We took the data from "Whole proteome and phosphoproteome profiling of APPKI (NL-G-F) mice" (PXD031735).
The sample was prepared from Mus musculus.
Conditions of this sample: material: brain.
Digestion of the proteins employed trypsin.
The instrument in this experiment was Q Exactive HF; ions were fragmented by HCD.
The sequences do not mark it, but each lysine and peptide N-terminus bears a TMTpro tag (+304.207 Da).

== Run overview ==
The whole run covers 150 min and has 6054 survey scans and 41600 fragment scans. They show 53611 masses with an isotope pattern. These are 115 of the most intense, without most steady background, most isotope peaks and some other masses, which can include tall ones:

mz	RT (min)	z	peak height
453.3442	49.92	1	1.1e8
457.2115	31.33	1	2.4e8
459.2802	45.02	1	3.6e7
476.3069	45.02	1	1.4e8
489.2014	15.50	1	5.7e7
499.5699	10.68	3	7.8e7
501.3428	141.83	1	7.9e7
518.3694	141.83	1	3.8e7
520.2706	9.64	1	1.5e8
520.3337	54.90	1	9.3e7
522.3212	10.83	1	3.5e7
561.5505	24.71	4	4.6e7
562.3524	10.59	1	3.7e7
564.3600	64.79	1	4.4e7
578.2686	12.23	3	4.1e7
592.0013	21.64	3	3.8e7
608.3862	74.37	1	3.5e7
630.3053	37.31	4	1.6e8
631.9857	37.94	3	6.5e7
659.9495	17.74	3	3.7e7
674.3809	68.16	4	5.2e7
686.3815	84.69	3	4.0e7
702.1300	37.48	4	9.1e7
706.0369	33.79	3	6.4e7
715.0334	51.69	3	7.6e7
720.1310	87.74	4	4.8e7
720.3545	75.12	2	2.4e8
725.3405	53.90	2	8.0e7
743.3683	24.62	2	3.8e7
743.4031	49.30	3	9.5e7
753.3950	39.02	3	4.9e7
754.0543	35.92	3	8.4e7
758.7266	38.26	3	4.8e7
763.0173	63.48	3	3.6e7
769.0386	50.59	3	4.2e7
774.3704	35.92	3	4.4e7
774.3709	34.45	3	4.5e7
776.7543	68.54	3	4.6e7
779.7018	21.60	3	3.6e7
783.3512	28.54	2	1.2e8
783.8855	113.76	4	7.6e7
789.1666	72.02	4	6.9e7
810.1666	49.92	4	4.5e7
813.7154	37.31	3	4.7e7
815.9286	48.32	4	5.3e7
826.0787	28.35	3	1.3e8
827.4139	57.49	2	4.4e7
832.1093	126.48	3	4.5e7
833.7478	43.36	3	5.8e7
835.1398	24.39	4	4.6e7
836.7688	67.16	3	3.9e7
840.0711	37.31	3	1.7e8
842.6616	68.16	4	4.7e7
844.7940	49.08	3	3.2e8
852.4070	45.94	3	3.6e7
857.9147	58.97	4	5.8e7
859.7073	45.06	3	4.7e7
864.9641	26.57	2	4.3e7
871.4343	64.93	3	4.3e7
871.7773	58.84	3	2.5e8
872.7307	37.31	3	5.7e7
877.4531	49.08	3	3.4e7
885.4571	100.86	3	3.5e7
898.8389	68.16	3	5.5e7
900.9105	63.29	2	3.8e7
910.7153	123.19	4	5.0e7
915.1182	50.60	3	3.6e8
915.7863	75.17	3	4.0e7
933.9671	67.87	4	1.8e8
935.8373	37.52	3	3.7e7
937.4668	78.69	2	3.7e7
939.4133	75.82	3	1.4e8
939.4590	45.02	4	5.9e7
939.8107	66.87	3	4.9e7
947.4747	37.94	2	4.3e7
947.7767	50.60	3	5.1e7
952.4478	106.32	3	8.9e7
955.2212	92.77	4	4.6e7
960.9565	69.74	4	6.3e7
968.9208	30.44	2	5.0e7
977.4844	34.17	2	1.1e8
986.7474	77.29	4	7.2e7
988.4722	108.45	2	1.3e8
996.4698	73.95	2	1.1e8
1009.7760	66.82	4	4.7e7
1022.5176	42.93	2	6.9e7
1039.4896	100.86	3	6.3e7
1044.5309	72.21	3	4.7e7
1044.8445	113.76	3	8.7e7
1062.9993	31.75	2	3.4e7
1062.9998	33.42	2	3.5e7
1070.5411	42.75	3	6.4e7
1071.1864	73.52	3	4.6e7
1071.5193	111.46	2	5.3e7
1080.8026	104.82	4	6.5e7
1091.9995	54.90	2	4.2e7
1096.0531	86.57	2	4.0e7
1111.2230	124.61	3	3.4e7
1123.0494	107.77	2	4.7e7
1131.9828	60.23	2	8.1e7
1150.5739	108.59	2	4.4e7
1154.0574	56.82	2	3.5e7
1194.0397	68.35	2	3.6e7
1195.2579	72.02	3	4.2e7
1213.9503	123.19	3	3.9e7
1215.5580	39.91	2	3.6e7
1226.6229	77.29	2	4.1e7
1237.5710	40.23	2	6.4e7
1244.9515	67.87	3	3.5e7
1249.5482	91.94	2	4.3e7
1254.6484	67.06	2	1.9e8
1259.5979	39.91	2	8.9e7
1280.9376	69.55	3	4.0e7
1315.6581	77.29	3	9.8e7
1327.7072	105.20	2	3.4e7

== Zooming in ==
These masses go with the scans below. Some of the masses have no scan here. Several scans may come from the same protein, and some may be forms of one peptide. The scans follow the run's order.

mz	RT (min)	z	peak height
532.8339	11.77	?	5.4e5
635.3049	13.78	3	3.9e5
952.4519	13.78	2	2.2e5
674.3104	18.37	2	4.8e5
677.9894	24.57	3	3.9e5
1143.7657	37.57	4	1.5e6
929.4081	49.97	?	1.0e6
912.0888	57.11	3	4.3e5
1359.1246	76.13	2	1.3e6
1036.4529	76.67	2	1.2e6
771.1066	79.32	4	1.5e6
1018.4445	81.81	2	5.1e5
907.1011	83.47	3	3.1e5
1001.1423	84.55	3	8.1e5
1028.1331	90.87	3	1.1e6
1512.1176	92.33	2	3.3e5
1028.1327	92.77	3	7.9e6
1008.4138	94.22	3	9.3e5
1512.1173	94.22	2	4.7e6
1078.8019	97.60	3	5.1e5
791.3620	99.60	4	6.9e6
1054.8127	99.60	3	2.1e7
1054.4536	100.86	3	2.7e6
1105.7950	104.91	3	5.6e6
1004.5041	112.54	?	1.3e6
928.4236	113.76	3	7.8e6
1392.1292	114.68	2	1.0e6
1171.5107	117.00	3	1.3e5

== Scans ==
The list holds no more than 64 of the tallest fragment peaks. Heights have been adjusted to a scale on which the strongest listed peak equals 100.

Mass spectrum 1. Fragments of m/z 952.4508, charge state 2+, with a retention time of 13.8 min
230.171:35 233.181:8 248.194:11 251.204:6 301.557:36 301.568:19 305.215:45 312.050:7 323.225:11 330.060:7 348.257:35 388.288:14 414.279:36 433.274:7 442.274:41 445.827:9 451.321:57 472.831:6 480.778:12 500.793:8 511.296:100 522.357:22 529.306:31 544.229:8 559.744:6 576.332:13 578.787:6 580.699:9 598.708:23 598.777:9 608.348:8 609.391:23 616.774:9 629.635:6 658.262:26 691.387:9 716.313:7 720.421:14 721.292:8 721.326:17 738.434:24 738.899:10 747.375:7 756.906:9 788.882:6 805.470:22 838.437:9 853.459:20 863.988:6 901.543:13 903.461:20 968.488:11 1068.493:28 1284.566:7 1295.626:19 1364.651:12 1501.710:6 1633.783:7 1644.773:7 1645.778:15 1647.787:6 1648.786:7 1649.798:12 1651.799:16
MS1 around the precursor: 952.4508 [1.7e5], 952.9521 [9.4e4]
Matched peaks: 451.321 = y1 +K | 522.357 = y2 +A | 609.391 = y3 +S | 738.434 = y4 +E | 853.459 = y5 +D | 968.488 = y6 +D | 1295.626 = y9 +PTE | 442.274 = b1 +H | 720.421 = y4-H2O | 1364.651 = y10-H3PO4 | 511.296 = b2-H3PO4 | 608.348 = b3-H3PO4 | 838.437 = b5-H3PO4 | 1068.493 = b7-H3PO4 | 1284.566 = b9-H3PO4 | 414.279 = a1 | 903.461 = parent-H3PO4++ | 305.215 = whole tag
Call: HS[Phospho]PTEDDESAK, probability 0.90; alternatively HSPT[Phospho]EDDESAK, probability 0.10
From: Microtubule-associated protein 1B (Map1b, P14873)

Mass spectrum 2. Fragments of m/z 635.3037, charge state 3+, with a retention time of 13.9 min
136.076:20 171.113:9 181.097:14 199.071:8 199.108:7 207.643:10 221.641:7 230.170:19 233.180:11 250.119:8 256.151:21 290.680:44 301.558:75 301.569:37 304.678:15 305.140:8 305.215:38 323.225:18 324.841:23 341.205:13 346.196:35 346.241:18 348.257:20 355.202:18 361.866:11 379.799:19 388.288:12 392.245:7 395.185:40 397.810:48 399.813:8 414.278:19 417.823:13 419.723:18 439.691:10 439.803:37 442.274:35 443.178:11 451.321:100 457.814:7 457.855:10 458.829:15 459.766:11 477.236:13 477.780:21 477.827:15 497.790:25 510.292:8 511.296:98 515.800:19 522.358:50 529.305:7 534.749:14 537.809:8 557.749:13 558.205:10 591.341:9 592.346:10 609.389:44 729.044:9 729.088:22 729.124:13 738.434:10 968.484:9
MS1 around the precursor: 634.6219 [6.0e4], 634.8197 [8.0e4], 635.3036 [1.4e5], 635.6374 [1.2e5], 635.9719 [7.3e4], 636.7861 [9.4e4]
The same neutral mass as scan 1, at another charge and at about the same time. The peaks in common include that scan's b1, y1, y2, y3, y4 and y6.
Matched peaks: 451.321 = y1 +K | 522.358 = y2 +A | 609.389 = y3 +S | 738.434 = y4 +E | 968.484 = y6 +DD | 442.274 = b1 +H | 221.641 = b1++ | 305.140 = b2++ +S[Phospho] | 511.296 = b2-H3PO4 | 256.151 = b2-H3PO4++ | 304.678 = b3-H3PO4++ | 355.202 = b4-H3PO4++ | 395.185 = b4-H2O++ | 419.723 = b5-H3PO4++ | 477.236 = b6-H3PO4++ | 534.749 = b7-H3PO4++ | 414.278 = a1 | 443.178 = internal-PTED | 558.205 = internal-PTEDD | 305.215 = whole tag
Call: HS[Phospho]PTEDDESAK, probability 0.98
From: Microtubule-associated protein 1B (Map1b, P14873)

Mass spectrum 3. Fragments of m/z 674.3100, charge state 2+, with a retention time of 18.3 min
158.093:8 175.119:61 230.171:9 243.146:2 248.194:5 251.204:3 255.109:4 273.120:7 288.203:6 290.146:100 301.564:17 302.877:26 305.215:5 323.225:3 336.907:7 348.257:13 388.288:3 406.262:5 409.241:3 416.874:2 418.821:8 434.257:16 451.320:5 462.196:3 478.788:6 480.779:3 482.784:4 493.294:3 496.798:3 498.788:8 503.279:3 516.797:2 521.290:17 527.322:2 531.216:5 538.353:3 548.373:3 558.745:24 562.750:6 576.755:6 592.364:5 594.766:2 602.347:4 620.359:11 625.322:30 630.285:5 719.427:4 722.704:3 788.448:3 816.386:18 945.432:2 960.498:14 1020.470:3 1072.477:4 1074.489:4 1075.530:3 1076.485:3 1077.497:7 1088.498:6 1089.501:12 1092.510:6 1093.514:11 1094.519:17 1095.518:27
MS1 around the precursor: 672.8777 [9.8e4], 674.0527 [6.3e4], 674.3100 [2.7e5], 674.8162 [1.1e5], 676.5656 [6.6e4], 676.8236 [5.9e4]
Matched peaks: 175.119 = y1 +R | 290.146 = y2 +D | 462.196 = y4 +GD | 434.257 = b1 +E | 521.290 = b2 +S | 620.359 = b3 +V | 719.427 = b4 +V | 158.093 = y1-NH3 | 273.120 = y2-NH3 | 531.216 = y5-H3PO4 | 630.285 = y6-H3PO4 | 816.386 = y8-H3PO4 | 503.279 = b2-H2O | 602.347 = b3-H2O | 788.448 = b5-H3PO4 | 960.498 = b7-H3PO4 | 1075.530 = b8-H3PO4 | 406.262 = a1 | 493.294 = a2 | 592.364 = a3 | 625.322 = parent-H3PO4++ | 305.215 = whole tag
Call: ESVVS[Phospho]GDDR, probability 0.99
From: Microtubule-associated protein 1B (Map1b, P14873)

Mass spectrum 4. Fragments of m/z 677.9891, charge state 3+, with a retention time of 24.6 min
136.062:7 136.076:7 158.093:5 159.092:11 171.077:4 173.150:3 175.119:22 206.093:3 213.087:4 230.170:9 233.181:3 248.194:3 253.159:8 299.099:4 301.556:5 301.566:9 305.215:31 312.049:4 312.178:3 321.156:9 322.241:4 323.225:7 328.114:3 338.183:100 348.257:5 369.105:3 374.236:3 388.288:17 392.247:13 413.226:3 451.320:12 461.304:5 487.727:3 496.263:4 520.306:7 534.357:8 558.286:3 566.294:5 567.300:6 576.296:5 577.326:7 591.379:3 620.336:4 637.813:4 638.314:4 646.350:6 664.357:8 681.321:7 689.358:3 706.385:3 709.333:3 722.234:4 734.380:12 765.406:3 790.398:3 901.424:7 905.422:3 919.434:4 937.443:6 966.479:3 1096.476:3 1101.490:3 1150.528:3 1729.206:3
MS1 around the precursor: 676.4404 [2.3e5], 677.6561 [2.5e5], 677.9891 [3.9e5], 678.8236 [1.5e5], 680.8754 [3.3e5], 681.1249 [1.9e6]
Matched peaks: 451.320 = y1 +K | 392.247 = b1 +S | 520.306 = b2 +Q | 577.326 = b3 +G | 664.357 = b4 +S | 765.406 = b5 +T | 966.479 = b7 +SN | 534.357 = y2-CH4SO | 646.350 = b4-H2O | 1150.528 = b9-H3PO4 | 159.092 = imm. W | 305.215 = whole tag
Call: SQGSTSNS[Phospho]DWM[Oxidation]K, probability 0.80; alternatively SQGSTS[Phospho]NSDWM[Oxidation]K, probability 0.10
From: Microtubule-associated protein 1B (Map1b, P14873)

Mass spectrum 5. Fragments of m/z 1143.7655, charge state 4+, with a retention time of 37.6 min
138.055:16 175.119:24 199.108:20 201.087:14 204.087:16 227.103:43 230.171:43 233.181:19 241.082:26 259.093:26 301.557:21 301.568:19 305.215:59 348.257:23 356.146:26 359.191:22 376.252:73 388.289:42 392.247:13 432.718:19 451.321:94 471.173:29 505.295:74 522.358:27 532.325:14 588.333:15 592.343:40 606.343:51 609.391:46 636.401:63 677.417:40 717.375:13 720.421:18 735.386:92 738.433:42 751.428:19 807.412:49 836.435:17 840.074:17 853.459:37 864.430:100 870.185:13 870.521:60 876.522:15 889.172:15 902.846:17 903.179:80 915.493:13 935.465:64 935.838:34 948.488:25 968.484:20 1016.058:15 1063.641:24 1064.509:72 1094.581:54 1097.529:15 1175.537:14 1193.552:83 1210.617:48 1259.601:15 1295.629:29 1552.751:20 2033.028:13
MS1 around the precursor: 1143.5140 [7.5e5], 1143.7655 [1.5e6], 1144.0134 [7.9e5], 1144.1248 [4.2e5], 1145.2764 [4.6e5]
Matched peaks: 451.321 = y1 +K | 522.358 = y2 +A | 609.391 = y3 +S | 738.433 = y4 +E | 853.459 = y5 +D | 968.484 = y6 +D | 1097.529 = y7 +E | 1295.629 = y9 +PT | 376.252 = b1 +A | 505.295 = b2 +E | 606.343 = b3 +T | 735.386 = b4 +E | 864.430 = b5 +E | 935.465 = b6 +A | 1064.509 = b7 +E | 1193.552 = b8 +E | 720.421 = y4-H2O | 836.435 = y5-NH3 | 588.333 = b3-H2O | 717.375 = b4-H2O | 1175.537 = b8-H2O | 348.257 = a1 | 199.108 = internal-PT | 201.087 = internal-EA | 227.103 = internal-EP | 241.082 = internal-EE-H2O | 259.093 = internal-EE | 356.146 = internal-EEP | 471.173 = internal-PEED | 305.215 = whole tag
Call: AETEEAEEPEEDGEDNASGSASKHS[Phospho]PTEDDESAK as its M+2 isotope, probability 0.50; alternatively AETEEAEEPEEDGEDNASGSAS[Phospho]KHSPTEDDESAK as its M+2 isotope, probability 0.10; alternatively AETEEAEEPEEDGEDNAS[Phospho]GSASKHSPTEDDESAK as its M+2 isotope, probability 0.10; alternatively AETEEAEEPEEDGEDNASGS[Phospho]ASKHSPTEDDESAK as its M+2 isotope, probability 0.10
From: Microtubule-associated protein 1B (Map1b, P14873)

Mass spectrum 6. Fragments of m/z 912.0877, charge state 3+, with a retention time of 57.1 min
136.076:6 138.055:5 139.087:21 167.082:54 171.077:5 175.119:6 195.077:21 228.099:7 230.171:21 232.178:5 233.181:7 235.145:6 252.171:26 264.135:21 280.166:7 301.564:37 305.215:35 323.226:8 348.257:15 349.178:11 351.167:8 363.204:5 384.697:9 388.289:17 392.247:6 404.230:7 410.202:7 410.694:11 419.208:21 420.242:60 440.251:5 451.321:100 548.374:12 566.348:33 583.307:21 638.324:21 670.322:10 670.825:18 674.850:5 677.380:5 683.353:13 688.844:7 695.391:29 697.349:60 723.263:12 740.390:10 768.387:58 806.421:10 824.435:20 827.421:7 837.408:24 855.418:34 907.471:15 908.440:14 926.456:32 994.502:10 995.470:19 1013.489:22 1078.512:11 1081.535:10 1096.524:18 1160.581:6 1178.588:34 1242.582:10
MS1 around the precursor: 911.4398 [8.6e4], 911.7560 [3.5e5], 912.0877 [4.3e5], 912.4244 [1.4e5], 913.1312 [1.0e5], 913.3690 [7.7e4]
Matched peaks: 451.321 = y1 +K | 566.348 = y2 +D | 695.391 = y3 +E | 824.435 = y4 +E | 1242.582 = y8 | 670.322 = y9++ +P | 420.242 = b1 +D | 583.307 = b2 +Y | 697.349 = b3 +N | 768.387 = b4 +A | 855.418 = b5 +S | 926.456 = b6 +A | 1013.489 = b7 +S | 677.380 = y3-H2O | 806.421 = y4-H2O | 907.471 = y5-CH4SO | 994.502 = y6-CH4SO | 1081.535 = y7-CH4SO | 1178.588 = y8-CH4SO | 638.324 = y9-CH4SO++ | 837.408 = b5-H2O | 908.440 = b6-H2O | 995.470 = b7-H2O | 1096.524 = b8-H2O | 392.247 = a1 | 740.390 = a4 | 827.421 = a5 | 136.076 = imm. Y | 305.215 = whole tag | 670.825 = y9++ isotope
Call: DYNASASTIS[Phospho]PPSSM[Oxidation]EEDK as its M+1 isotope, probability 0.80; alternatively DYNASAST[Phospho]ISPPSSM[Oxidation]EEDK as its M+1 isotope, probability 0.15
From: Microtubule-associated protein 1B (Map1b, P14873)

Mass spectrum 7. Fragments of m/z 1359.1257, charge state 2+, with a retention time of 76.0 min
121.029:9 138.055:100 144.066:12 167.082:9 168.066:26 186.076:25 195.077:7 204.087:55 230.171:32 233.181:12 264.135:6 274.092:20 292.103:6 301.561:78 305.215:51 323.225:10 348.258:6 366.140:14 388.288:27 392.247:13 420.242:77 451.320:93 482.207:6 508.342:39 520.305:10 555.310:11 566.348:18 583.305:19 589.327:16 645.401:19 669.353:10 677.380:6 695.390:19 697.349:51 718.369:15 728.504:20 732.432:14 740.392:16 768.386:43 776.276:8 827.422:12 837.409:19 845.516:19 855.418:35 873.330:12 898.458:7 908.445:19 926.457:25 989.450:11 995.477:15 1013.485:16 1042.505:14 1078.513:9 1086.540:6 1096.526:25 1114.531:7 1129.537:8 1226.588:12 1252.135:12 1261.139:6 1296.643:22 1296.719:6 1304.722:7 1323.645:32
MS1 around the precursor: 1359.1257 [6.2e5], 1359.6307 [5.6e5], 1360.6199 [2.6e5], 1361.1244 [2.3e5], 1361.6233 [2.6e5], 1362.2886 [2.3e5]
Matched peaks: 451.320 = y1 +K | 566.348 = y2 +D | 695.390 = y3 +E | 1042.505 = y6 +SME | 1129.537 = y7 +S | 1226.588 = y8 +P | 1323.645 = y9 +P | 420.242 = b1 +D | 583.305 = b2 +Y | 697.349 = b3 +N | 768.386 = b4 +A | 855.418 = b5 +S | 926.457 = b6 +A | 1013.485 = b7 +S | 1114.531 = b8 +T | 677.380 = y3-H2O | 837.409 = b5-H2O | 908.445 = b6-H2O | 995.477 = b7-H2O | 1096.526 = b8-H2O | 1296.643 = b10-H3PO4 | 392.247 = a1 | 555.310 = a2 | 669.353 = a3 | 740.392 = a4 | 827.422 = a5 | 898.458 = a6 | 1086.540 = a8 | 305.215 = whole tag
Call: DYNASASTIS[Phospho]PPSSMEEDK, probability 0.98
From: Microtubule-associated protein 1B (Map1b, P14873)

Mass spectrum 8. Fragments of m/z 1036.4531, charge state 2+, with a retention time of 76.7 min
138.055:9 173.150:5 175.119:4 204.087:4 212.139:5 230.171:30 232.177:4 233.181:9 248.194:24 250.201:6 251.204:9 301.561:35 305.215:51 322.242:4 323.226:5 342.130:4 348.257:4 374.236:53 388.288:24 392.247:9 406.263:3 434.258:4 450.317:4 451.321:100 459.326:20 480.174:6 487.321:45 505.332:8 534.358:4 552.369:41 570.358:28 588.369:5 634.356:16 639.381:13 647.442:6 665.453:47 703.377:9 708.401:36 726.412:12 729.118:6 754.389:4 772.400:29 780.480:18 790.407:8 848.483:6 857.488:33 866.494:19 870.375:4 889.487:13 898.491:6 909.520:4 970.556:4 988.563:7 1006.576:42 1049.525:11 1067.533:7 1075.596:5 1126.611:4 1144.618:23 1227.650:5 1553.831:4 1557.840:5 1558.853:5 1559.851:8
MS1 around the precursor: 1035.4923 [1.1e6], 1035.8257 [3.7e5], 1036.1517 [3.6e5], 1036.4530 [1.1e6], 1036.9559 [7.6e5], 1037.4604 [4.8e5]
Matched peaks: 451.321 = y1 +K | 552.369 = y2 +T | 665.453 = y3 +L | 780.480 = y4 +D | 909.520 = y5 +E | 1006.576 = y6 +P | 534.358 = y2-H2O | 647.442 = y3-H2O | 988.563 = y6-H2O | 1075.596 = y7-H3PO4 | 487.321 = b2-H3PO4 | 634.356 = b3-H3PO4 | 342.130 = internal-PED | 305.215 = whole tag
Call: S[Phospho]LM[Oxidation]S[Phospho]S[Phospho]PEDLTK, probability 0.90
From: Microtubule-associated protein 1B (Map1b, P14873)

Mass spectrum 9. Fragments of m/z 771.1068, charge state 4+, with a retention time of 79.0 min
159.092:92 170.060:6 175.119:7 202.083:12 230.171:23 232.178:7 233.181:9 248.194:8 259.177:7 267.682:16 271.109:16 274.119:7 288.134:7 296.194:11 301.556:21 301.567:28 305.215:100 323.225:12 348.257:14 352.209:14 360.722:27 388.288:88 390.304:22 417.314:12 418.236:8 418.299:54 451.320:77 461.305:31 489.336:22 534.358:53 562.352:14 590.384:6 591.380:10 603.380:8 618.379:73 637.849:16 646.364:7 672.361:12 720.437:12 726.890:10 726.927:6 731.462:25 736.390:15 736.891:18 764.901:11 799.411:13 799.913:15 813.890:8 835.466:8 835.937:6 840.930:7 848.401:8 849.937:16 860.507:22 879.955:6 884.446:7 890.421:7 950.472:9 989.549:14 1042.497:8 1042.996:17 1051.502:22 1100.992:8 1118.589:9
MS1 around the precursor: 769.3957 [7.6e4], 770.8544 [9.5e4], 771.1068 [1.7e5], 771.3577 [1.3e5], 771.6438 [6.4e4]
Matched peaks: 451.320 = y1 +K | 418.299 = b1 +I | 489.336 = b2 +A | 618.379 = b3 +E | 731.462 = b4 +L | 860.507 = b5 +E | 989.549 = b6 +E | 1118.589 = b7 +E | 637.849 = b8++ +R | 813.890 = b11++ +S[Phospho]QG | 534.358 = y2-CH4SO | 720.437 = y3-CH4SO | 835.466 = y4-CH4SO | 672.361 = b9-H3PO4++ | 736.390 = b10-H3PO4++ | 764.901 = b11-H3PO4++ | 848.401 = b12-H3PO4++ | 390.304 = a1 | 590.384 = a3 | 159.092 = imm. W | 305.215 = whole tag | 736.891 = b10-H3PO4++ isotope
Call: IAELEEERS[Phospho]QGS[Phospho]TSNSDWM[Oxidation]K, probability 0.55; alternatively IAELEEERS[Phospho]QGSTS[Phospho]NSDWM[Oxidation]K, probability 0.15; alternatively IAELEEERS[Phospho]QGSTSNS[Phospho]DWM[Oxidation]K, probability 0.15; alternatively IAELEEERS[Phospho]QGST[Phospho]SNSDWM[Oxidation]K, probability 0.05
From: Microtubule-associated protein 1B (Map1b, P14873)

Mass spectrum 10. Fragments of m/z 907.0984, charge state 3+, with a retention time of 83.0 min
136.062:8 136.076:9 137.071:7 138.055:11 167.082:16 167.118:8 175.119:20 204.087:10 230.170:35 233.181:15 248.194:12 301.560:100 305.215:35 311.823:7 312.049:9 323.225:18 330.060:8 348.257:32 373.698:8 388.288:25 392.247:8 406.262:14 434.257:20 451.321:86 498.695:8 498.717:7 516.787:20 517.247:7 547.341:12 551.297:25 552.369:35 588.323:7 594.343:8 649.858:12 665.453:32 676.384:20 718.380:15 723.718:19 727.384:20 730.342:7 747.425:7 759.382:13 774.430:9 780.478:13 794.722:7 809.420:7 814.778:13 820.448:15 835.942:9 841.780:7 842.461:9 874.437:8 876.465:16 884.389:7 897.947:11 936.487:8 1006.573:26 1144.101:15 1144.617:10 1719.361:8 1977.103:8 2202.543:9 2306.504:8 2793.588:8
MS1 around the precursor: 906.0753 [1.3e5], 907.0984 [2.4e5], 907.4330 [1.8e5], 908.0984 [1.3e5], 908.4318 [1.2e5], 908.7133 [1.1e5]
Relative to scan 8, the neutral mass is about 647.38 Da heavier. Shared peaks include scan 8's y1, y2, y3, y4 and y6.
Matched peaks: 451.321 = y1 +K | 552.369 = y2 +T | 665.453 = y3 +L | 780.478 = y4 +D | 1006.573 = y6 +PE | 434.257 = b1 +E | 547.341 = b2 +L | 676.384 = b3 +E | 747.425 = b4 +A | 876.465 = b5 +E | 516.787 = b6++ +R | 730.342 = b9++ +S[Phospho]LM[Oxidation] | 551.297 = b7-H3PO4++ | 406.262 = a1 | 874.437 = parent-H3PO4+++ | 305.215 = whole tag
Call: ELEAERS[Phospho]LM[Oxidation]SS[Phospho]PEDLTK, probability 0.75; alternatively ELEAERS[Phospho]LM[Oxidation]S[Phospho]SPEDLTK, probability 0.20
From: Microtubule-associated protein 1B (Map1b, P14873)

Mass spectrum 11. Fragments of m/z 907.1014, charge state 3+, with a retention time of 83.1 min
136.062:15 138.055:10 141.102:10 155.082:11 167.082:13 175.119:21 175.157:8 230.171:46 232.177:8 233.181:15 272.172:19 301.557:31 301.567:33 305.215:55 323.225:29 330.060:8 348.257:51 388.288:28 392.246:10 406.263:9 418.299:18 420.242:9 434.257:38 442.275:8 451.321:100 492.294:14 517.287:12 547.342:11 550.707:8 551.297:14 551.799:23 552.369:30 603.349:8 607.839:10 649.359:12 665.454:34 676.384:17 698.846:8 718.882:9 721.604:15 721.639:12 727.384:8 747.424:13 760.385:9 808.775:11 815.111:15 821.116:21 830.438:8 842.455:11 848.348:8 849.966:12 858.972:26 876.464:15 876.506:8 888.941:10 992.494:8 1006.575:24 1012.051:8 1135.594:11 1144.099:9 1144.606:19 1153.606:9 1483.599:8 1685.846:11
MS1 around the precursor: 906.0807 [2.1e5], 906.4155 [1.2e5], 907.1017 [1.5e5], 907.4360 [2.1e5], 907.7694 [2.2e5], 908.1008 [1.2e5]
Compared with scan 8, the neutral mass is about 647.39 Da heavier. Recurring here: that scan's y1, y2, y3 and y6.
Matched peaks: 451.321 = y1 +K | 552.369 = y2 +T | 665.454 = y3 +L | 1006.575 = y6 +PED | 434.257 = b1 +E | 547.342 = b2 +L | 676.384 = b3 +E | 747.424 = b4 +A | 876.464 = b5 +E | 551.297 = b7-H3PO4++ | 607.839 = b8-H3PO4++ | 848.348 = b11-H2O++ | 406.263 = a1 | 305.215 = whole tag
Call: ELEAERS[Phospho]LM[Oxidation]SS[Phospho]PEDLTK, probability 0.80; alternatively ELEAERS[Phospho]LM[Oxidation]S[Phospho]SPEDLTK, probability 0.20
From: Microtubule-associated protein 1B (Map1b, P14873)

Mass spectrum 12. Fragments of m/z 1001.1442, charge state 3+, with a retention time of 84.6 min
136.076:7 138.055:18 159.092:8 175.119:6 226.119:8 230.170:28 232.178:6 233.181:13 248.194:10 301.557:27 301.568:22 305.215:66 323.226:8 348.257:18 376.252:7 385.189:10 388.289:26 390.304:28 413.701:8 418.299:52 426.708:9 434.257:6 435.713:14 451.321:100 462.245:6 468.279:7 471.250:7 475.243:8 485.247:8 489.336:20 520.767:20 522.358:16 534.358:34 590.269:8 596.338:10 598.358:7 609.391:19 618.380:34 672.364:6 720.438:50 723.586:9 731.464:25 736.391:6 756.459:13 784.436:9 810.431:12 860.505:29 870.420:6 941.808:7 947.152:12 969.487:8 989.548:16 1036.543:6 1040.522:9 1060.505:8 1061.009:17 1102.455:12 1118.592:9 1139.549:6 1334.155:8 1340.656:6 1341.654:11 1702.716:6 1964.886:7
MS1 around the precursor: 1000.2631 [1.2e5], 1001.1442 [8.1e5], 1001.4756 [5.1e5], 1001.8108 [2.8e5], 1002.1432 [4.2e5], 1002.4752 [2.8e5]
Matched peaks: 451.321 = y1 +K | 598.358 = y2 +M[Oxidation] | 784.436 = y3 +W | 418.299 = b1 +I | 489.336 = b2 +A | 618.380 = b3 +E | 731.464 = b4 +L | 860.505 = b5 +E | 989.548 = b6 +E | 1118.592 = b7 +E | 534.358 = y2-CH4SO | 720.438 = y3-CH4SO | 1036.543 = y6-CH4SO | 672.364 = b9-H3PO4++ | 736.391 = b10-H3PO4++ | 1060.505 = b17-H3PO4++ | 390.304 = a1 | 159.092 = imm. W | 305.215 = whole tag | 1061.009 = b17-H3PO4++ isotope
Call: IAELEEERS[Phospho]QGSTSNSDWM[Oxidation]K, probability 0.95
From: Microtubule-associated protein 1B (Map1b, P14873)

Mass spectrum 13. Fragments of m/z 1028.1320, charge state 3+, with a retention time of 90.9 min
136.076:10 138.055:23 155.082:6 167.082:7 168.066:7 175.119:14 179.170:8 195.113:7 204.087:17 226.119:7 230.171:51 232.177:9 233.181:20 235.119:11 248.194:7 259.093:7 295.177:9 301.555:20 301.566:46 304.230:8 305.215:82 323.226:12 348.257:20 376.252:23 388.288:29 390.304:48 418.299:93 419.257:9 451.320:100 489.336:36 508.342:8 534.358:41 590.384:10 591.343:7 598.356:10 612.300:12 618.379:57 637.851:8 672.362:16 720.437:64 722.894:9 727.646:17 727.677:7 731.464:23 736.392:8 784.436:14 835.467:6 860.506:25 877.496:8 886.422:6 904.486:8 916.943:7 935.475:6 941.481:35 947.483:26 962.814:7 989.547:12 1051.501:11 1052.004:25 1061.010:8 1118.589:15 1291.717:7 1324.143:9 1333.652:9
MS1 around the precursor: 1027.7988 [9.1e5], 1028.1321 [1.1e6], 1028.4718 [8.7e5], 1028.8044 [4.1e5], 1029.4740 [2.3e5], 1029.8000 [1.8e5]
Matched peaks: 451.320 = y1 +K | 598.356 = y2 +M[Oxidation] | 784.436 = y3 +W | 418.299 = b1 +I | 489.336 = b2 +A | 618.379 = b3 +E | 731.464 = b4 +L | 860.506 = b5 +E | 989.547 = b6 +E | 1118.589 = b7 +E | 637.851 = b8++ +R | 534.358 = y2-CH4SO | 720.437 = y3-CH4SO | 835.467 = y4-CH4SO | 672.362 = b9-H3PO4++ | 736.392 = b10-H3PO4++ | 390.304 = a1 | 590.384 = a3 | 305.215 = whole tag
Call: IAELEEERS[Phospho]QGSTSNS[Phospho]DWM[Oxidation]K as its M+1 isotope, probability 0.35; alternatively IAELEEERS[Phospho]QGSTS[Phospho]NSDWM[Oxidation]K as its M+1 isotope, probability 0.25; alternatively IAELEEERS[Phospho]QGST[Phospho]SNSDWM[Oxidation]K as its M+1 isotope, probability 0.15; alternatively IAELEEERS[Phospho]QGS[Phospho]TSNSDWM[Oxidation]K as its M+1 isotope, probability 0.15
From: Microtubule-associated protein 1B (Map1b, P14873)

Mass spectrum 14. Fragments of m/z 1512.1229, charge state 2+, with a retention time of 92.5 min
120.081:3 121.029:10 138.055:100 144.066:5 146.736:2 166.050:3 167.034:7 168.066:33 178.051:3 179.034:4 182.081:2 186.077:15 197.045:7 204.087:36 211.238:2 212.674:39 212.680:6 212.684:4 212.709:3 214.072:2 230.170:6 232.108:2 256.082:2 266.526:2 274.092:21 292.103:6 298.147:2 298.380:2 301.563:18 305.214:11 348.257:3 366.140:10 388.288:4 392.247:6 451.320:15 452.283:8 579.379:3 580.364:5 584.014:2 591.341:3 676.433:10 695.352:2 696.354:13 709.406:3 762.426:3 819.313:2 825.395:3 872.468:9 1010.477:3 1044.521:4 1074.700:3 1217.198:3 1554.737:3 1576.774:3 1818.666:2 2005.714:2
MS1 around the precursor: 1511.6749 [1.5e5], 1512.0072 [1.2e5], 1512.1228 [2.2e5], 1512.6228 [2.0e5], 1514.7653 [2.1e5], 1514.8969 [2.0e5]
Matched peaks: 451.320 = y1 +K | 580.364 = y2 +E | 709.406 = y3 +E | 872.468 = y4 +Y | 1044.521 = y6 +GD | 452.283 = b1 +F | 696.354 = b3 +ED | 825.395 = b4 +E | 1010.477 = b7 +GAG | 120.081 = imm. F | 305.214 = whole tag
Call: FEDEGAGFEES[Phospho]S[Phospho]ETGDYEEK, probability 0.40; alternatively FEDEGAGFEES[Phospho]SET[Phospho]GDYEEK, probability 0.25; alternatively FEDEGAGFEESS[Phospho]ET[Phospho]GDYEEK, probability 0.25
From: Microtubule-associated protein 1B (Map1b, P14873)

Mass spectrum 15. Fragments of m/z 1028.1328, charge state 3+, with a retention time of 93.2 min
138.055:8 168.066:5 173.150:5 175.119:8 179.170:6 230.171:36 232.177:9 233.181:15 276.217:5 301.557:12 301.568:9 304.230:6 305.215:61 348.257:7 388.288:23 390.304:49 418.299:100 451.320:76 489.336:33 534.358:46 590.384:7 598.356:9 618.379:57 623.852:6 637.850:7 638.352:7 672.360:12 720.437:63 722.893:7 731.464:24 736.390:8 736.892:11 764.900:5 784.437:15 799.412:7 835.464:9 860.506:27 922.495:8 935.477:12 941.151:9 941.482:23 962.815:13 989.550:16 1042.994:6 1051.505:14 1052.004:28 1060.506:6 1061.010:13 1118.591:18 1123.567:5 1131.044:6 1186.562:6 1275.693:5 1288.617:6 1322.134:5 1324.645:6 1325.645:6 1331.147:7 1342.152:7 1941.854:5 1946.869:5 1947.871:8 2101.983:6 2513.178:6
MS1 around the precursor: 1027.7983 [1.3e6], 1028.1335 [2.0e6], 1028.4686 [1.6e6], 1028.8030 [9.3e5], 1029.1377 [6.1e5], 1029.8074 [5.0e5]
Matched peaks: 451.320 = y1 +K | 598.356 = y2 +M[Oxidation] | 784.437 = y3 +W | 1288.617 = y8 | 418.299 = b1 +I | 489.336 = b2 +A | 618.379 = b3 +E | 731.464 = b4 +L | 860.506 = b5 +E | 989.550 = b6 +E | 1118.591 = b7 +E | 637.850 = b8++ +R | 534.358 = y2-CH4SO | 720.437 = y3-CH4SO | 835.464 = y4-CH4SO | 922.495 = y5-CH4SO | 1123.567 = y7-CH4SO | 672.360 = b9-H3PO4++ | 736.390 = b10-H3PO4++ | 764.900 = b11-H3PO4++ | 390.304 = a1 | 590.384 = a3 | 305.215 = whole tag | 638.352 = b8++ isotope | 736.892 = b10-H3PO4++ isotope
Call: IAELEEERS[Phospho]QGS[Phospho]TSNSDWM[Oxidation]K as its M+1 isotope, probability 0.70; alternatively IAELEEERS[Phospho]QGSTSNS[Phospho]DWM[Oxidation]K as its M+1 isotope, probability 0.10; alternatively IAELEEERS[Phospho]QGSTS[Phospho]NSDWM[Oxidation]K as its M+1 isotope, probability 0.10; alternatively IAELEEERS[Phospho]QGST[Phospho]SNSDWM[Oxidation]K as its M+1 isotope, probability 0.05
From: Microtubule-associated protein 1B (Map1b, P14873)

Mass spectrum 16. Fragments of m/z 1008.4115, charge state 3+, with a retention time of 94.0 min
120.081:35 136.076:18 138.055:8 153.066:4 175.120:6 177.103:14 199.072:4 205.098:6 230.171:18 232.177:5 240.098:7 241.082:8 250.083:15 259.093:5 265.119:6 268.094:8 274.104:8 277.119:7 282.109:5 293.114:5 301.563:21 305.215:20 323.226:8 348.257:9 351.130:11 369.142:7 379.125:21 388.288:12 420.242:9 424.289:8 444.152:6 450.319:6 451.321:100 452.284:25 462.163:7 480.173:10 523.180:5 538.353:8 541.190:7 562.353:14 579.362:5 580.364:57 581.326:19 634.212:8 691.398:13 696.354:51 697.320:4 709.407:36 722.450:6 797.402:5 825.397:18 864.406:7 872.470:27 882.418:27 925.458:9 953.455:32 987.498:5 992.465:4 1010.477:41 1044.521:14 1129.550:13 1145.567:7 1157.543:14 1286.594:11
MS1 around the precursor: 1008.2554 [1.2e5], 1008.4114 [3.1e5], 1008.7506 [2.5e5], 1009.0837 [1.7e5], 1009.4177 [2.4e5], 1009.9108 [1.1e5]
Matched peaks: 451.321 = y1 +K | 580.364 = y2 +E | 709.407 = y3 +E | 872.470 = y4 +Y | 987.498 = y5 +D | 1044.521 = y6 +G | 1145.567 = y7 +T | 452.284 = b1 +F | 581.326 = b2 +E | 696.354 = b3 +D | 825.397 = b4 +E | 882.418 = b5 +G | 953.455 = b6 +A | 1010.477 = b7 +G | 1157.543 = b8 +F | 1286.594 = b9 +E | 562.353 = y2-H2O | 691.398 = y3-H2O | 864.406 = b5-H2O | 992.465 = b7-H2O | 424.289 = a1 | 797.402 = a4 | 925.458 = a6 | 1129.550 = a8 | 177.103 = internal-GF-CO | 205.098 = internal-GF | 241.082 = internal-EE-H2O | 259.093 = internal-EE | 265.119 = internal-YE-CO | 274.104 = internal-TGD | 277.119 = internal-FE | 293.114 = internal-YE | 120.081 = imm. F | 136.076 = imm. Y | 305.215 = whole tag
Call: FEDEGAGFEES[Phospho]S[Phospho]ETGDYEEK, probability 0.95
From: Microtubule-associated protein 1B (Map1b, P14873)

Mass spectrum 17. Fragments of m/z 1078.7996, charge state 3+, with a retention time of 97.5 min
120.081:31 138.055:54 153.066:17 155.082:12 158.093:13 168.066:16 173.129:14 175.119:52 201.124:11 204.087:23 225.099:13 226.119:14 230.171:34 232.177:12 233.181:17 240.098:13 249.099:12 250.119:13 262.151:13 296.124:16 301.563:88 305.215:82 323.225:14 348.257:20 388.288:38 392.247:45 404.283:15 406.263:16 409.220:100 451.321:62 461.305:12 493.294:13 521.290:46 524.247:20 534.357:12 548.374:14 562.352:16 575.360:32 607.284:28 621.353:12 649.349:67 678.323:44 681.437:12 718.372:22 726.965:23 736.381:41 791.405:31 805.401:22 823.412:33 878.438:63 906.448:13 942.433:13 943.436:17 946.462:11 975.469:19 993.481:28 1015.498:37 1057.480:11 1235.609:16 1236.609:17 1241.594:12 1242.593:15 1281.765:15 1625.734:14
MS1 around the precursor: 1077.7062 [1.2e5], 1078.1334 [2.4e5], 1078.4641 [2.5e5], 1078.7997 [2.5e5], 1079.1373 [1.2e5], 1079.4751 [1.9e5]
Matched peaks: 175.119 = y1 +R | 262.151 = y2 +S | 409.220 = y3 +F | 524.247 = y4 +D | 392.247 = b1 +S | 521.290 = b2 +E | 649.349 = b3 +Q | 736.381 = b4 +S | 823.412 = b5 +S | 158.093 = y1-NH3 | 718.372 = b4-H2O | 805.401 = b5-H2O | 493.294 = a2 | 621.353 = a3 | 120.081 = imm. F | 305.215 = whole tag
Call: SEQSSMS[Phospho]IEFGQESPEHSFAMDFSR, probability 0.80
From: a variant or close relative of Microtubule-associated protein 1B (Map1b, P14873), if the peptide is right

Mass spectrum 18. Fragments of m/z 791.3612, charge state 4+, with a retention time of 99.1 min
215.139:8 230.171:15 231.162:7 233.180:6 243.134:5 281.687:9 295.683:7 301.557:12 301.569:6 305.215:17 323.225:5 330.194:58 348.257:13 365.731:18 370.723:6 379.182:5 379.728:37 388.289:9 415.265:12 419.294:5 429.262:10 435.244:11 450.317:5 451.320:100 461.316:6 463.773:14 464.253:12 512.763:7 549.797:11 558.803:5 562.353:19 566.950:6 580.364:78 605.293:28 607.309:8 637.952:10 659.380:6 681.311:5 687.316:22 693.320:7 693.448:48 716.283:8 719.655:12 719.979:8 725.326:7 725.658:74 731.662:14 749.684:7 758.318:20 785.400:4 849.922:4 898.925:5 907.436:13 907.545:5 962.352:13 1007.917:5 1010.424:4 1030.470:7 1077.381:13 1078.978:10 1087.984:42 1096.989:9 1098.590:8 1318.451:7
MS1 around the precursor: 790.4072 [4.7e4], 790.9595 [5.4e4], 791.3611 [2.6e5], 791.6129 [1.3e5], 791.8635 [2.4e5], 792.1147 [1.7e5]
Matched peaks: 451.320 = y1 +K | 580.364 = y2 +E | 693.448 = y3 +L | 907.545 = y5 +DV | 461.316 = b1 +R | 231.162 = b1++ | 295.683 = b2++ +E | 379.182 = b3++ +S[Phospho] | 562.353 = y2-H2O | 659.380 = b3-H3PO4 | 330.194 = b3-H3PO4++ | 379.728 = b4-H3PO4++ | 429.262 = b5-H3PO4++ | 512.763 = b6-H3PO4++ | 215.139 = internal-LE-CO | 243.134 = internal-LE | 305.215 = whole tag
Call: RES[Phospho]VVS[Phospho]GDDRAEEDMDDVLEK, probability 0.99
From: Microtubule-associated protein 1B (Map1b, P14873)

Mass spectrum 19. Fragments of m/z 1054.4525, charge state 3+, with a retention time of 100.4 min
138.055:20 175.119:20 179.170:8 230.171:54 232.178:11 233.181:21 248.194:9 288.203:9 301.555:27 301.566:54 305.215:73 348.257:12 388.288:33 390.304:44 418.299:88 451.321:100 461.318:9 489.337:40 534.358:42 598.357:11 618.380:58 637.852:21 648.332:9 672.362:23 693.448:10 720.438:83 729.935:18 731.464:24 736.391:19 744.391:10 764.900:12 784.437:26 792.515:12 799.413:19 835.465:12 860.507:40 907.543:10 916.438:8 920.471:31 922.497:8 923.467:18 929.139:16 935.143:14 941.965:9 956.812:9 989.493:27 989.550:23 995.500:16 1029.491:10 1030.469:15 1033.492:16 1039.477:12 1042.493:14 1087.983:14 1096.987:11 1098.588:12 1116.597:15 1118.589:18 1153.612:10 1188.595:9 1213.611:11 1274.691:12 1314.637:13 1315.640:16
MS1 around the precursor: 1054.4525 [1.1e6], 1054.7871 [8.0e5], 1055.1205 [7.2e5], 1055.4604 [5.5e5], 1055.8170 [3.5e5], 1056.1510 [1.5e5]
Matched peaks: 451.321 = y1 +K | 598.357 = y2 +M[Oxidation] | 784.437 = y3 +W | 418.299 = b1 +I | 489.337 = b2 +A | 618.380 = b3 +E | 731.464 = b4 +L | 860.507 = b5 +E | 989.550 = b6 +E | 1118.589 = b7 +E | 1274.691 = b8 +R | 637.852 = b8++ | 534.358 = y2-CH4SO | 720.438 = y3-CH4SO | 835.465 = y4-CH4SO | 672.362 = b9-H3PO4++ | 736.391 = b10-H3PO4++ | 764.900 = b11-H3PO4++ | 390.304 = a1 | 305.215 = whole tag
Call: IAELEEERS[Phospho]QGSTS[Phospho]NS[Phospho]DWM[Oxidation]K, probability 0.35; alternatively IAELEEERS[Phospho]QGST[Phospho]SNS[Phospho]DWM[Oxidation]K, probability 0.20; alternatively IAELEEERS[Phospho]QGS[Phospho]TSNS[Phospho]DWM[Oxidation]K, probability 0.15; alternatively IAELEEERS[Phospho]QGST[Phospho]S[Phospho]NSDWM[Oxidation]K, probability 0.10
From: Microtubule-associated protein 1B (Map1b, P14873), if the peptide is right

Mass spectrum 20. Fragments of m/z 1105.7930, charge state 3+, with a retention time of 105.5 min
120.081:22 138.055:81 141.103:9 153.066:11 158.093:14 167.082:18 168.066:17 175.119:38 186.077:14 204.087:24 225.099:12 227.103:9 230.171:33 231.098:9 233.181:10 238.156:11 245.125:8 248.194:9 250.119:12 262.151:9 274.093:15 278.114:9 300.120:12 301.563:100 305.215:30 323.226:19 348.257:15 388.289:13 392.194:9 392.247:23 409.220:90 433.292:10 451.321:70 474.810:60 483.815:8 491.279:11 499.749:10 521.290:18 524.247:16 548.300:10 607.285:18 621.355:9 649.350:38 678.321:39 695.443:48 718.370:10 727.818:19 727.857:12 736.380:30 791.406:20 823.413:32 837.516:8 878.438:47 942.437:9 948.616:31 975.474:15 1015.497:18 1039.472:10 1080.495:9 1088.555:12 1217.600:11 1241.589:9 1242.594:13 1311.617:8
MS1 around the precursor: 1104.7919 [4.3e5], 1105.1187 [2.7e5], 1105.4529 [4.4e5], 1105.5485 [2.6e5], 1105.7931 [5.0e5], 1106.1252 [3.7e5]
Matched peaks: 175.119 = y1 +R | 262.151 = y2 +S | 409.220 = y3 +F | 524.247 = y4 +D | 392.247 = b1 +S | 521.290 = b2 +E | 649.350 = b3 +Q | 736.380 = b4 +S | 823.413 = b5 +S | 158.093 = y1-NH3 | 245.125 = y2-NH3 | 392.194 = y3-NH3 | 718.370 = b4-H2O | 621.355 = a3 | 120.081 = imm. F | 305.215 = whole tag
Call: SEQSSMS[Phospho]IEFGQES[Phospho]PEHSFAMDFSR as its M+1 isotope, probability 0.50; alternatively SEQSSMS[Phospho]IEFGQESPEHS[Phospho]FAMDFSR as its M+1 isotope, probability 0.25
From: a variant or close relative of Microtubule-associated protein 1B (Map1b, P14873), if the peptide is right

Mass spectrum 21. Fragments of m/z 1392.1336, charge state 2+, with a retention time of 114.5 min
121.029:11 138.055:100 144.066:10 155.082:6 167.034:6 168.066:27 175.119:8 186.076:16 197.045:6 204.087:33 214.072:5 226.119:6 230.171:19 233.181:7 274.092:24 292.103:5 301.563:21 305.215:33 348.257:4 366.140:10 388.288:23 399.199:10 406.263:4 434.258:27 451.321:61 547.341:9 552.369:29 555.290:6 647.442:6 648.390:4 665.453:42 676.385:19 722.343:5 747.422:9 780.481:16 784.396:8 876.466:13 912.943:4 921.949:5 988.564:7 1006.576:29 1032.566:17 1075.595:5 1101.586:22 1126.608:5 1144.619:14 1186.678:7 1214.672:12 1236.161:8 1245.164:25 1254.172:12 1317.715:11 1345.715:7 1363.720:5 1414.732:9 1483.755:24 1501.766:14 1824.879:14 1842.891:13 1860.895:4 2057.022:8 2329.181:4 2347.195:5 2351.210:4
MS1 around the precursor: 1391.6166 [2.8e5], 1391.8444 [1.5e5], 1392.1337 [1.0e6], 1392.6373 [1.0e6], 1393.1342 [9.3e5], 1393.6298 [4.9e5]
Relative to scan 8, this peptide measures about 711.36 Da heavier. Shared peaks include that scan's y1, y2, y3, y4 and y6.
Matched peaks: 451.321 = y1 +K | 552.369 = y2 +T | 665.453 = y3 +L | 780.481 = y4 +D | 1006.576 = y6 +PE | 434.258 = b1 +E | 547.341 = b2 +L | 676.385 = b3 +E | 747.422 = b4 +A | 876.466 = b5 +E | 1032.566 = b6 +R | 722.343 = b9++ +S[Phospho]LM | 647.442 = y3-H2O | 988.564 = y6-H2O | 1075.595 = y7-H3PO4 | 1101.586 = b7-H3PO4 | 1214.672 = b8-H3PO4 | 1345.715 = b9-H3PO4 | 406.263 = a1 | 648.390 = a3 | 305.215 = whole tag
Call: ELEAERS[Phospho]LMS[Phospho]S[Phospho]PEDLTK, probability 0.95
From: Microtubule-associated protein 1B (Map1b, P14873)

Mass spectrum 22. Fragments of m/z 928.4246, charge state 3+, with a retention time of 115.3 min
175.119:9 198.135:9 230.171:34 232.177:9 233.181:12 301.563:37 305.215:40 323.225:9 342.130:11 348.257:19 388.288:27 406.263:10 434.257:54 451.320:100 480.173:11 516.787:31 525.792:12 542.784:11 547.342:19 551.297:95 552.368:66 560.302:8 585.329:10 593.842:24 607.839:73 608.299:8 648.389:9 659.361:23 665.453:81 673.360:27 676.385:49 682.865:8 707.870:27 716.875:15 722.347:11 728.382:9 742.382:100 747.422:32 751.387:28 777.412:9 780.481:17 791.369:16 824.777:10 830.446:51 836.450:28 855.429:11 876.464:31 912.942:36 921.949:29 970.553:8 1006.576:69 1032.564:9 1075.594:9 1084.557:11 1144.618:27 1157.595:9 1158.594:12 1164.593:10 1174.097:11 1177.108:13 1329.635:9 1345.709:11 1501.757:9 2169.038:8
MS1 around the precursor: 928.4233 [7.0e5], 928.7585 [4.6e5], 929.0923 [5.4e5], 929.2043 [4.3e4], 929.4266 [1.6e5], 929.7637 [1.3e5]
Matched peaks: no ion series assigned
Call: not identified

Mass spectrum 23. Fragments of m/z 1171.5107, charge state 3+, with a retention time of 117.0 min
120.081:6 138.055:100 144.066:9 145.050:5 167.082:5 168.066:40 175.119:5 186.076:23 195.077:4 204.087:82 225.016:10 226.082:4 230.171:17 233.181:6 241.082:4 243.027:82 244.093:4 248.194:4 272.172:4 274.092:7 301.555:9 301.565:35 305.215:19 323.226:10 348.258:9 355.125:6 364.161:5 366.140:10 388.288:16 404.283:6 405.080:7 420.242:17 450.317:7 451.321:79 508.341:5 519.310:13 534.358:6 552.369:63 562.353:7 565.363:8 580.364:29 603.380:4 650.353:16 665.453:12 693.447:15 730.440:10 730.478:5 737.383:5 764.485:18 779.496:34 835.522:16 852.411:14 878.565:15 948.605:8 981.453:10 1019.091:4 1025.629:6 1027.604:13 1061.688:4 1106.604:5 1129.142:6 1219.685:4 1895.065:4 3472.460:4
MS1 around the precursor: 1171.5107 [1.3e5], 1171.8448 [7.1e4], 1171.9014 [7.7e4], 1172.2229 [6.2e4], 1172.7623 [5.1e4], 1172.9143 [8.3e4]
Matched peaks: 451.321 = y1 +K | 552.369 = y2 +T | 665.453 = y3 +I | 779.496 = y4 +N | 878.565 = y5 +V | 1025.629 = y6 +F | 420.242 = b1 +D | 519.310 = b2 +V | 650.353 = b3 +M | 737.383 = b4 +S | 852.411 = b5 +D | 981.453 = b6 +E | 534.358 = y2-H2O | 120.081 = imm. F | 305.215 = whole tag
Call: DVMSDETNN[Deamidated]EET[Phospho]ES[Phospho]PSQEFVNITK, probability 0.25; alternatively DVMSDETN[Deamidated]NEET[Phospho]ES[Phospho]PSQEFVNITK, probability 0.20; alternatively DVMSDET[Phospho]NNEETES[Phospho]PSQEFVNITK as its M+1 isotope, probability 0.15; alternatively DVMSDETNNEET[Phospho]ES[Phospho]PSQ[Deamidated]EFVNITK, probability 0.05
From: Microtubule-associated protein 1B (Map1b, P14873), if the peptide is right

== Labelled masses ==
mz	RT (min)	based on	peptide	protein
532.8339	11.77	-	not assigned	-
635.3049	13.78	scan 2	HS[Phospho]PTEDDESAK	Map1b
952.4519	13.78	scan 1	HS[Phospho]PTEDDESAK (site uncertain)	Map1b
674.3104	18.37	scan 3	ESVVS[Phospho]GDDR	Map1b
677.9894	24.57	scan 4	SQGSTSNS[Phospho]DWM[Oxidation]K (site uncertain)	Map1b
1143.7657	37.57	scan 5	AETEEAEEPEEDGEDNASGSASKHS[Phospho]PTEDDESAK as its M+2 isotope (site uncertain)	Map1b
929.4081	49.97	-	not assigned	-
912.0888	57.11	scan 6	DYNASASTIS[Phospho]PPSSM[Oxidation]EEDK as its M+1 isotope (site uncertain)	Map1b
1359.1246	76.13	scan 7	DYNASASTIS[Phospho]PPSSMEEDK	Map1b
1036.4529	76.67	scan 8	S[Phospho]LM[Oxidation]S[Phospho]S[Phospho]PEDLTK	Map1b
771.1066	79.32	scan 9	IAELEEERS[Phospho]QGS[Phospho]TSNSDWM[Oxidation]K (site uncertain)	Map1b
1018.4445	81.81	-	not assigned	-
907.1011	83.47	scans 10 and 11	ELEAERS[Phospho]LM[Oxidation]SS[Phospho]PEDLTK (site uncertain)	Map1b
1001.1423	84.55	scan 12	IAELEEERS[Phospho]QGSTSNSDWM[Oxidation]K	Map1b
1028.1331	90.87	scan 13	IAELEEERS[Phospho]QGSTSNS[Phospho]DWM[Oxidation]K as its M+1 isotope (site uncertain)	Map1b
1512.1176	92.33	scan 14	FEDEGAGFEES[Phospho]S[Phospho]ETGDYEEK (site uncertain)	Map1b
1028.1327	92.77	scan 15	IAELEEERS[Phospho]QGS[Phospho]TSNSDWM[Oxidation]K as its M+1 isotope (site uncertain)	Map1b
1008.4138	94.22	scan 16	FEDEGAGFEES[Phospho]S[Phospho]ETGDYEEK	Map1b
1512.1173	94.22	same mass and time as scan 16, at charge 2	FEDEGAGFEES[Phospho]S[Phospho]ETGDYEEK	Map1b
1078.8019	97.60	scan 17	SEQSSMS[Phospho]IEFGQESPEHSFAMDFSR (uncertain)	a variant or close relative of Map1b, if the peptide is right
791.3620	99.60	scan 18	RES[Phospho]VVS[Phospho]GDDRAEEDMDDVLEK	Map1b
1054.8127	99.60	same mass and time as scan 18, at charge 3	RES[Phospho]VVS[Phospho]GDDRAEEDMDDVLEK	Map1b
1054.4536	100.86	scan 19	IAELEEERS[Phospho]QGSTS[Phospho]NS[Phospho]DWM[Oxidation]K (only a guess)	Map1b, if the peptide is right
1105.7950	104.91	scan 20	SEQSSMS[Phospho]IEFGQES[Phospho]PEHSFAMDFSR as its M+1 isotope (uncertain)	a variant or close relative of Map1b, if the peptide is right
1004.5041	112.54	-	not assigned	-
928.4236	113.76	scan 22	not assigned	-
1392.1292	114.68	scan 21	ELEAERS[Phospho]LMS[Phospho]S[Phospho]PEDLTK	Map1b
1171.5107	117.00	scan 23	DVMSDETNN[Deamidated]EET[Phospho]ES[Phospho]PSQEFVNITK (only a guess)	Map1b, if the peptide is right

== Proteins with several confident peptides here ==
- Scans 1, 2, 3, 4, 5, 6, 7, 8, 9, 10, 11, 12, 13, 14, 15, 16, 18 and 21: 10 peptides of Microtubule-associated protein 1B (Map1b, P14873). These scans cover residues 328-347, 819-835, 923-976, 987-1007 and 1195-1213 of its 2464 residues. Scans 17, 19, 20 and 23 may belong here too.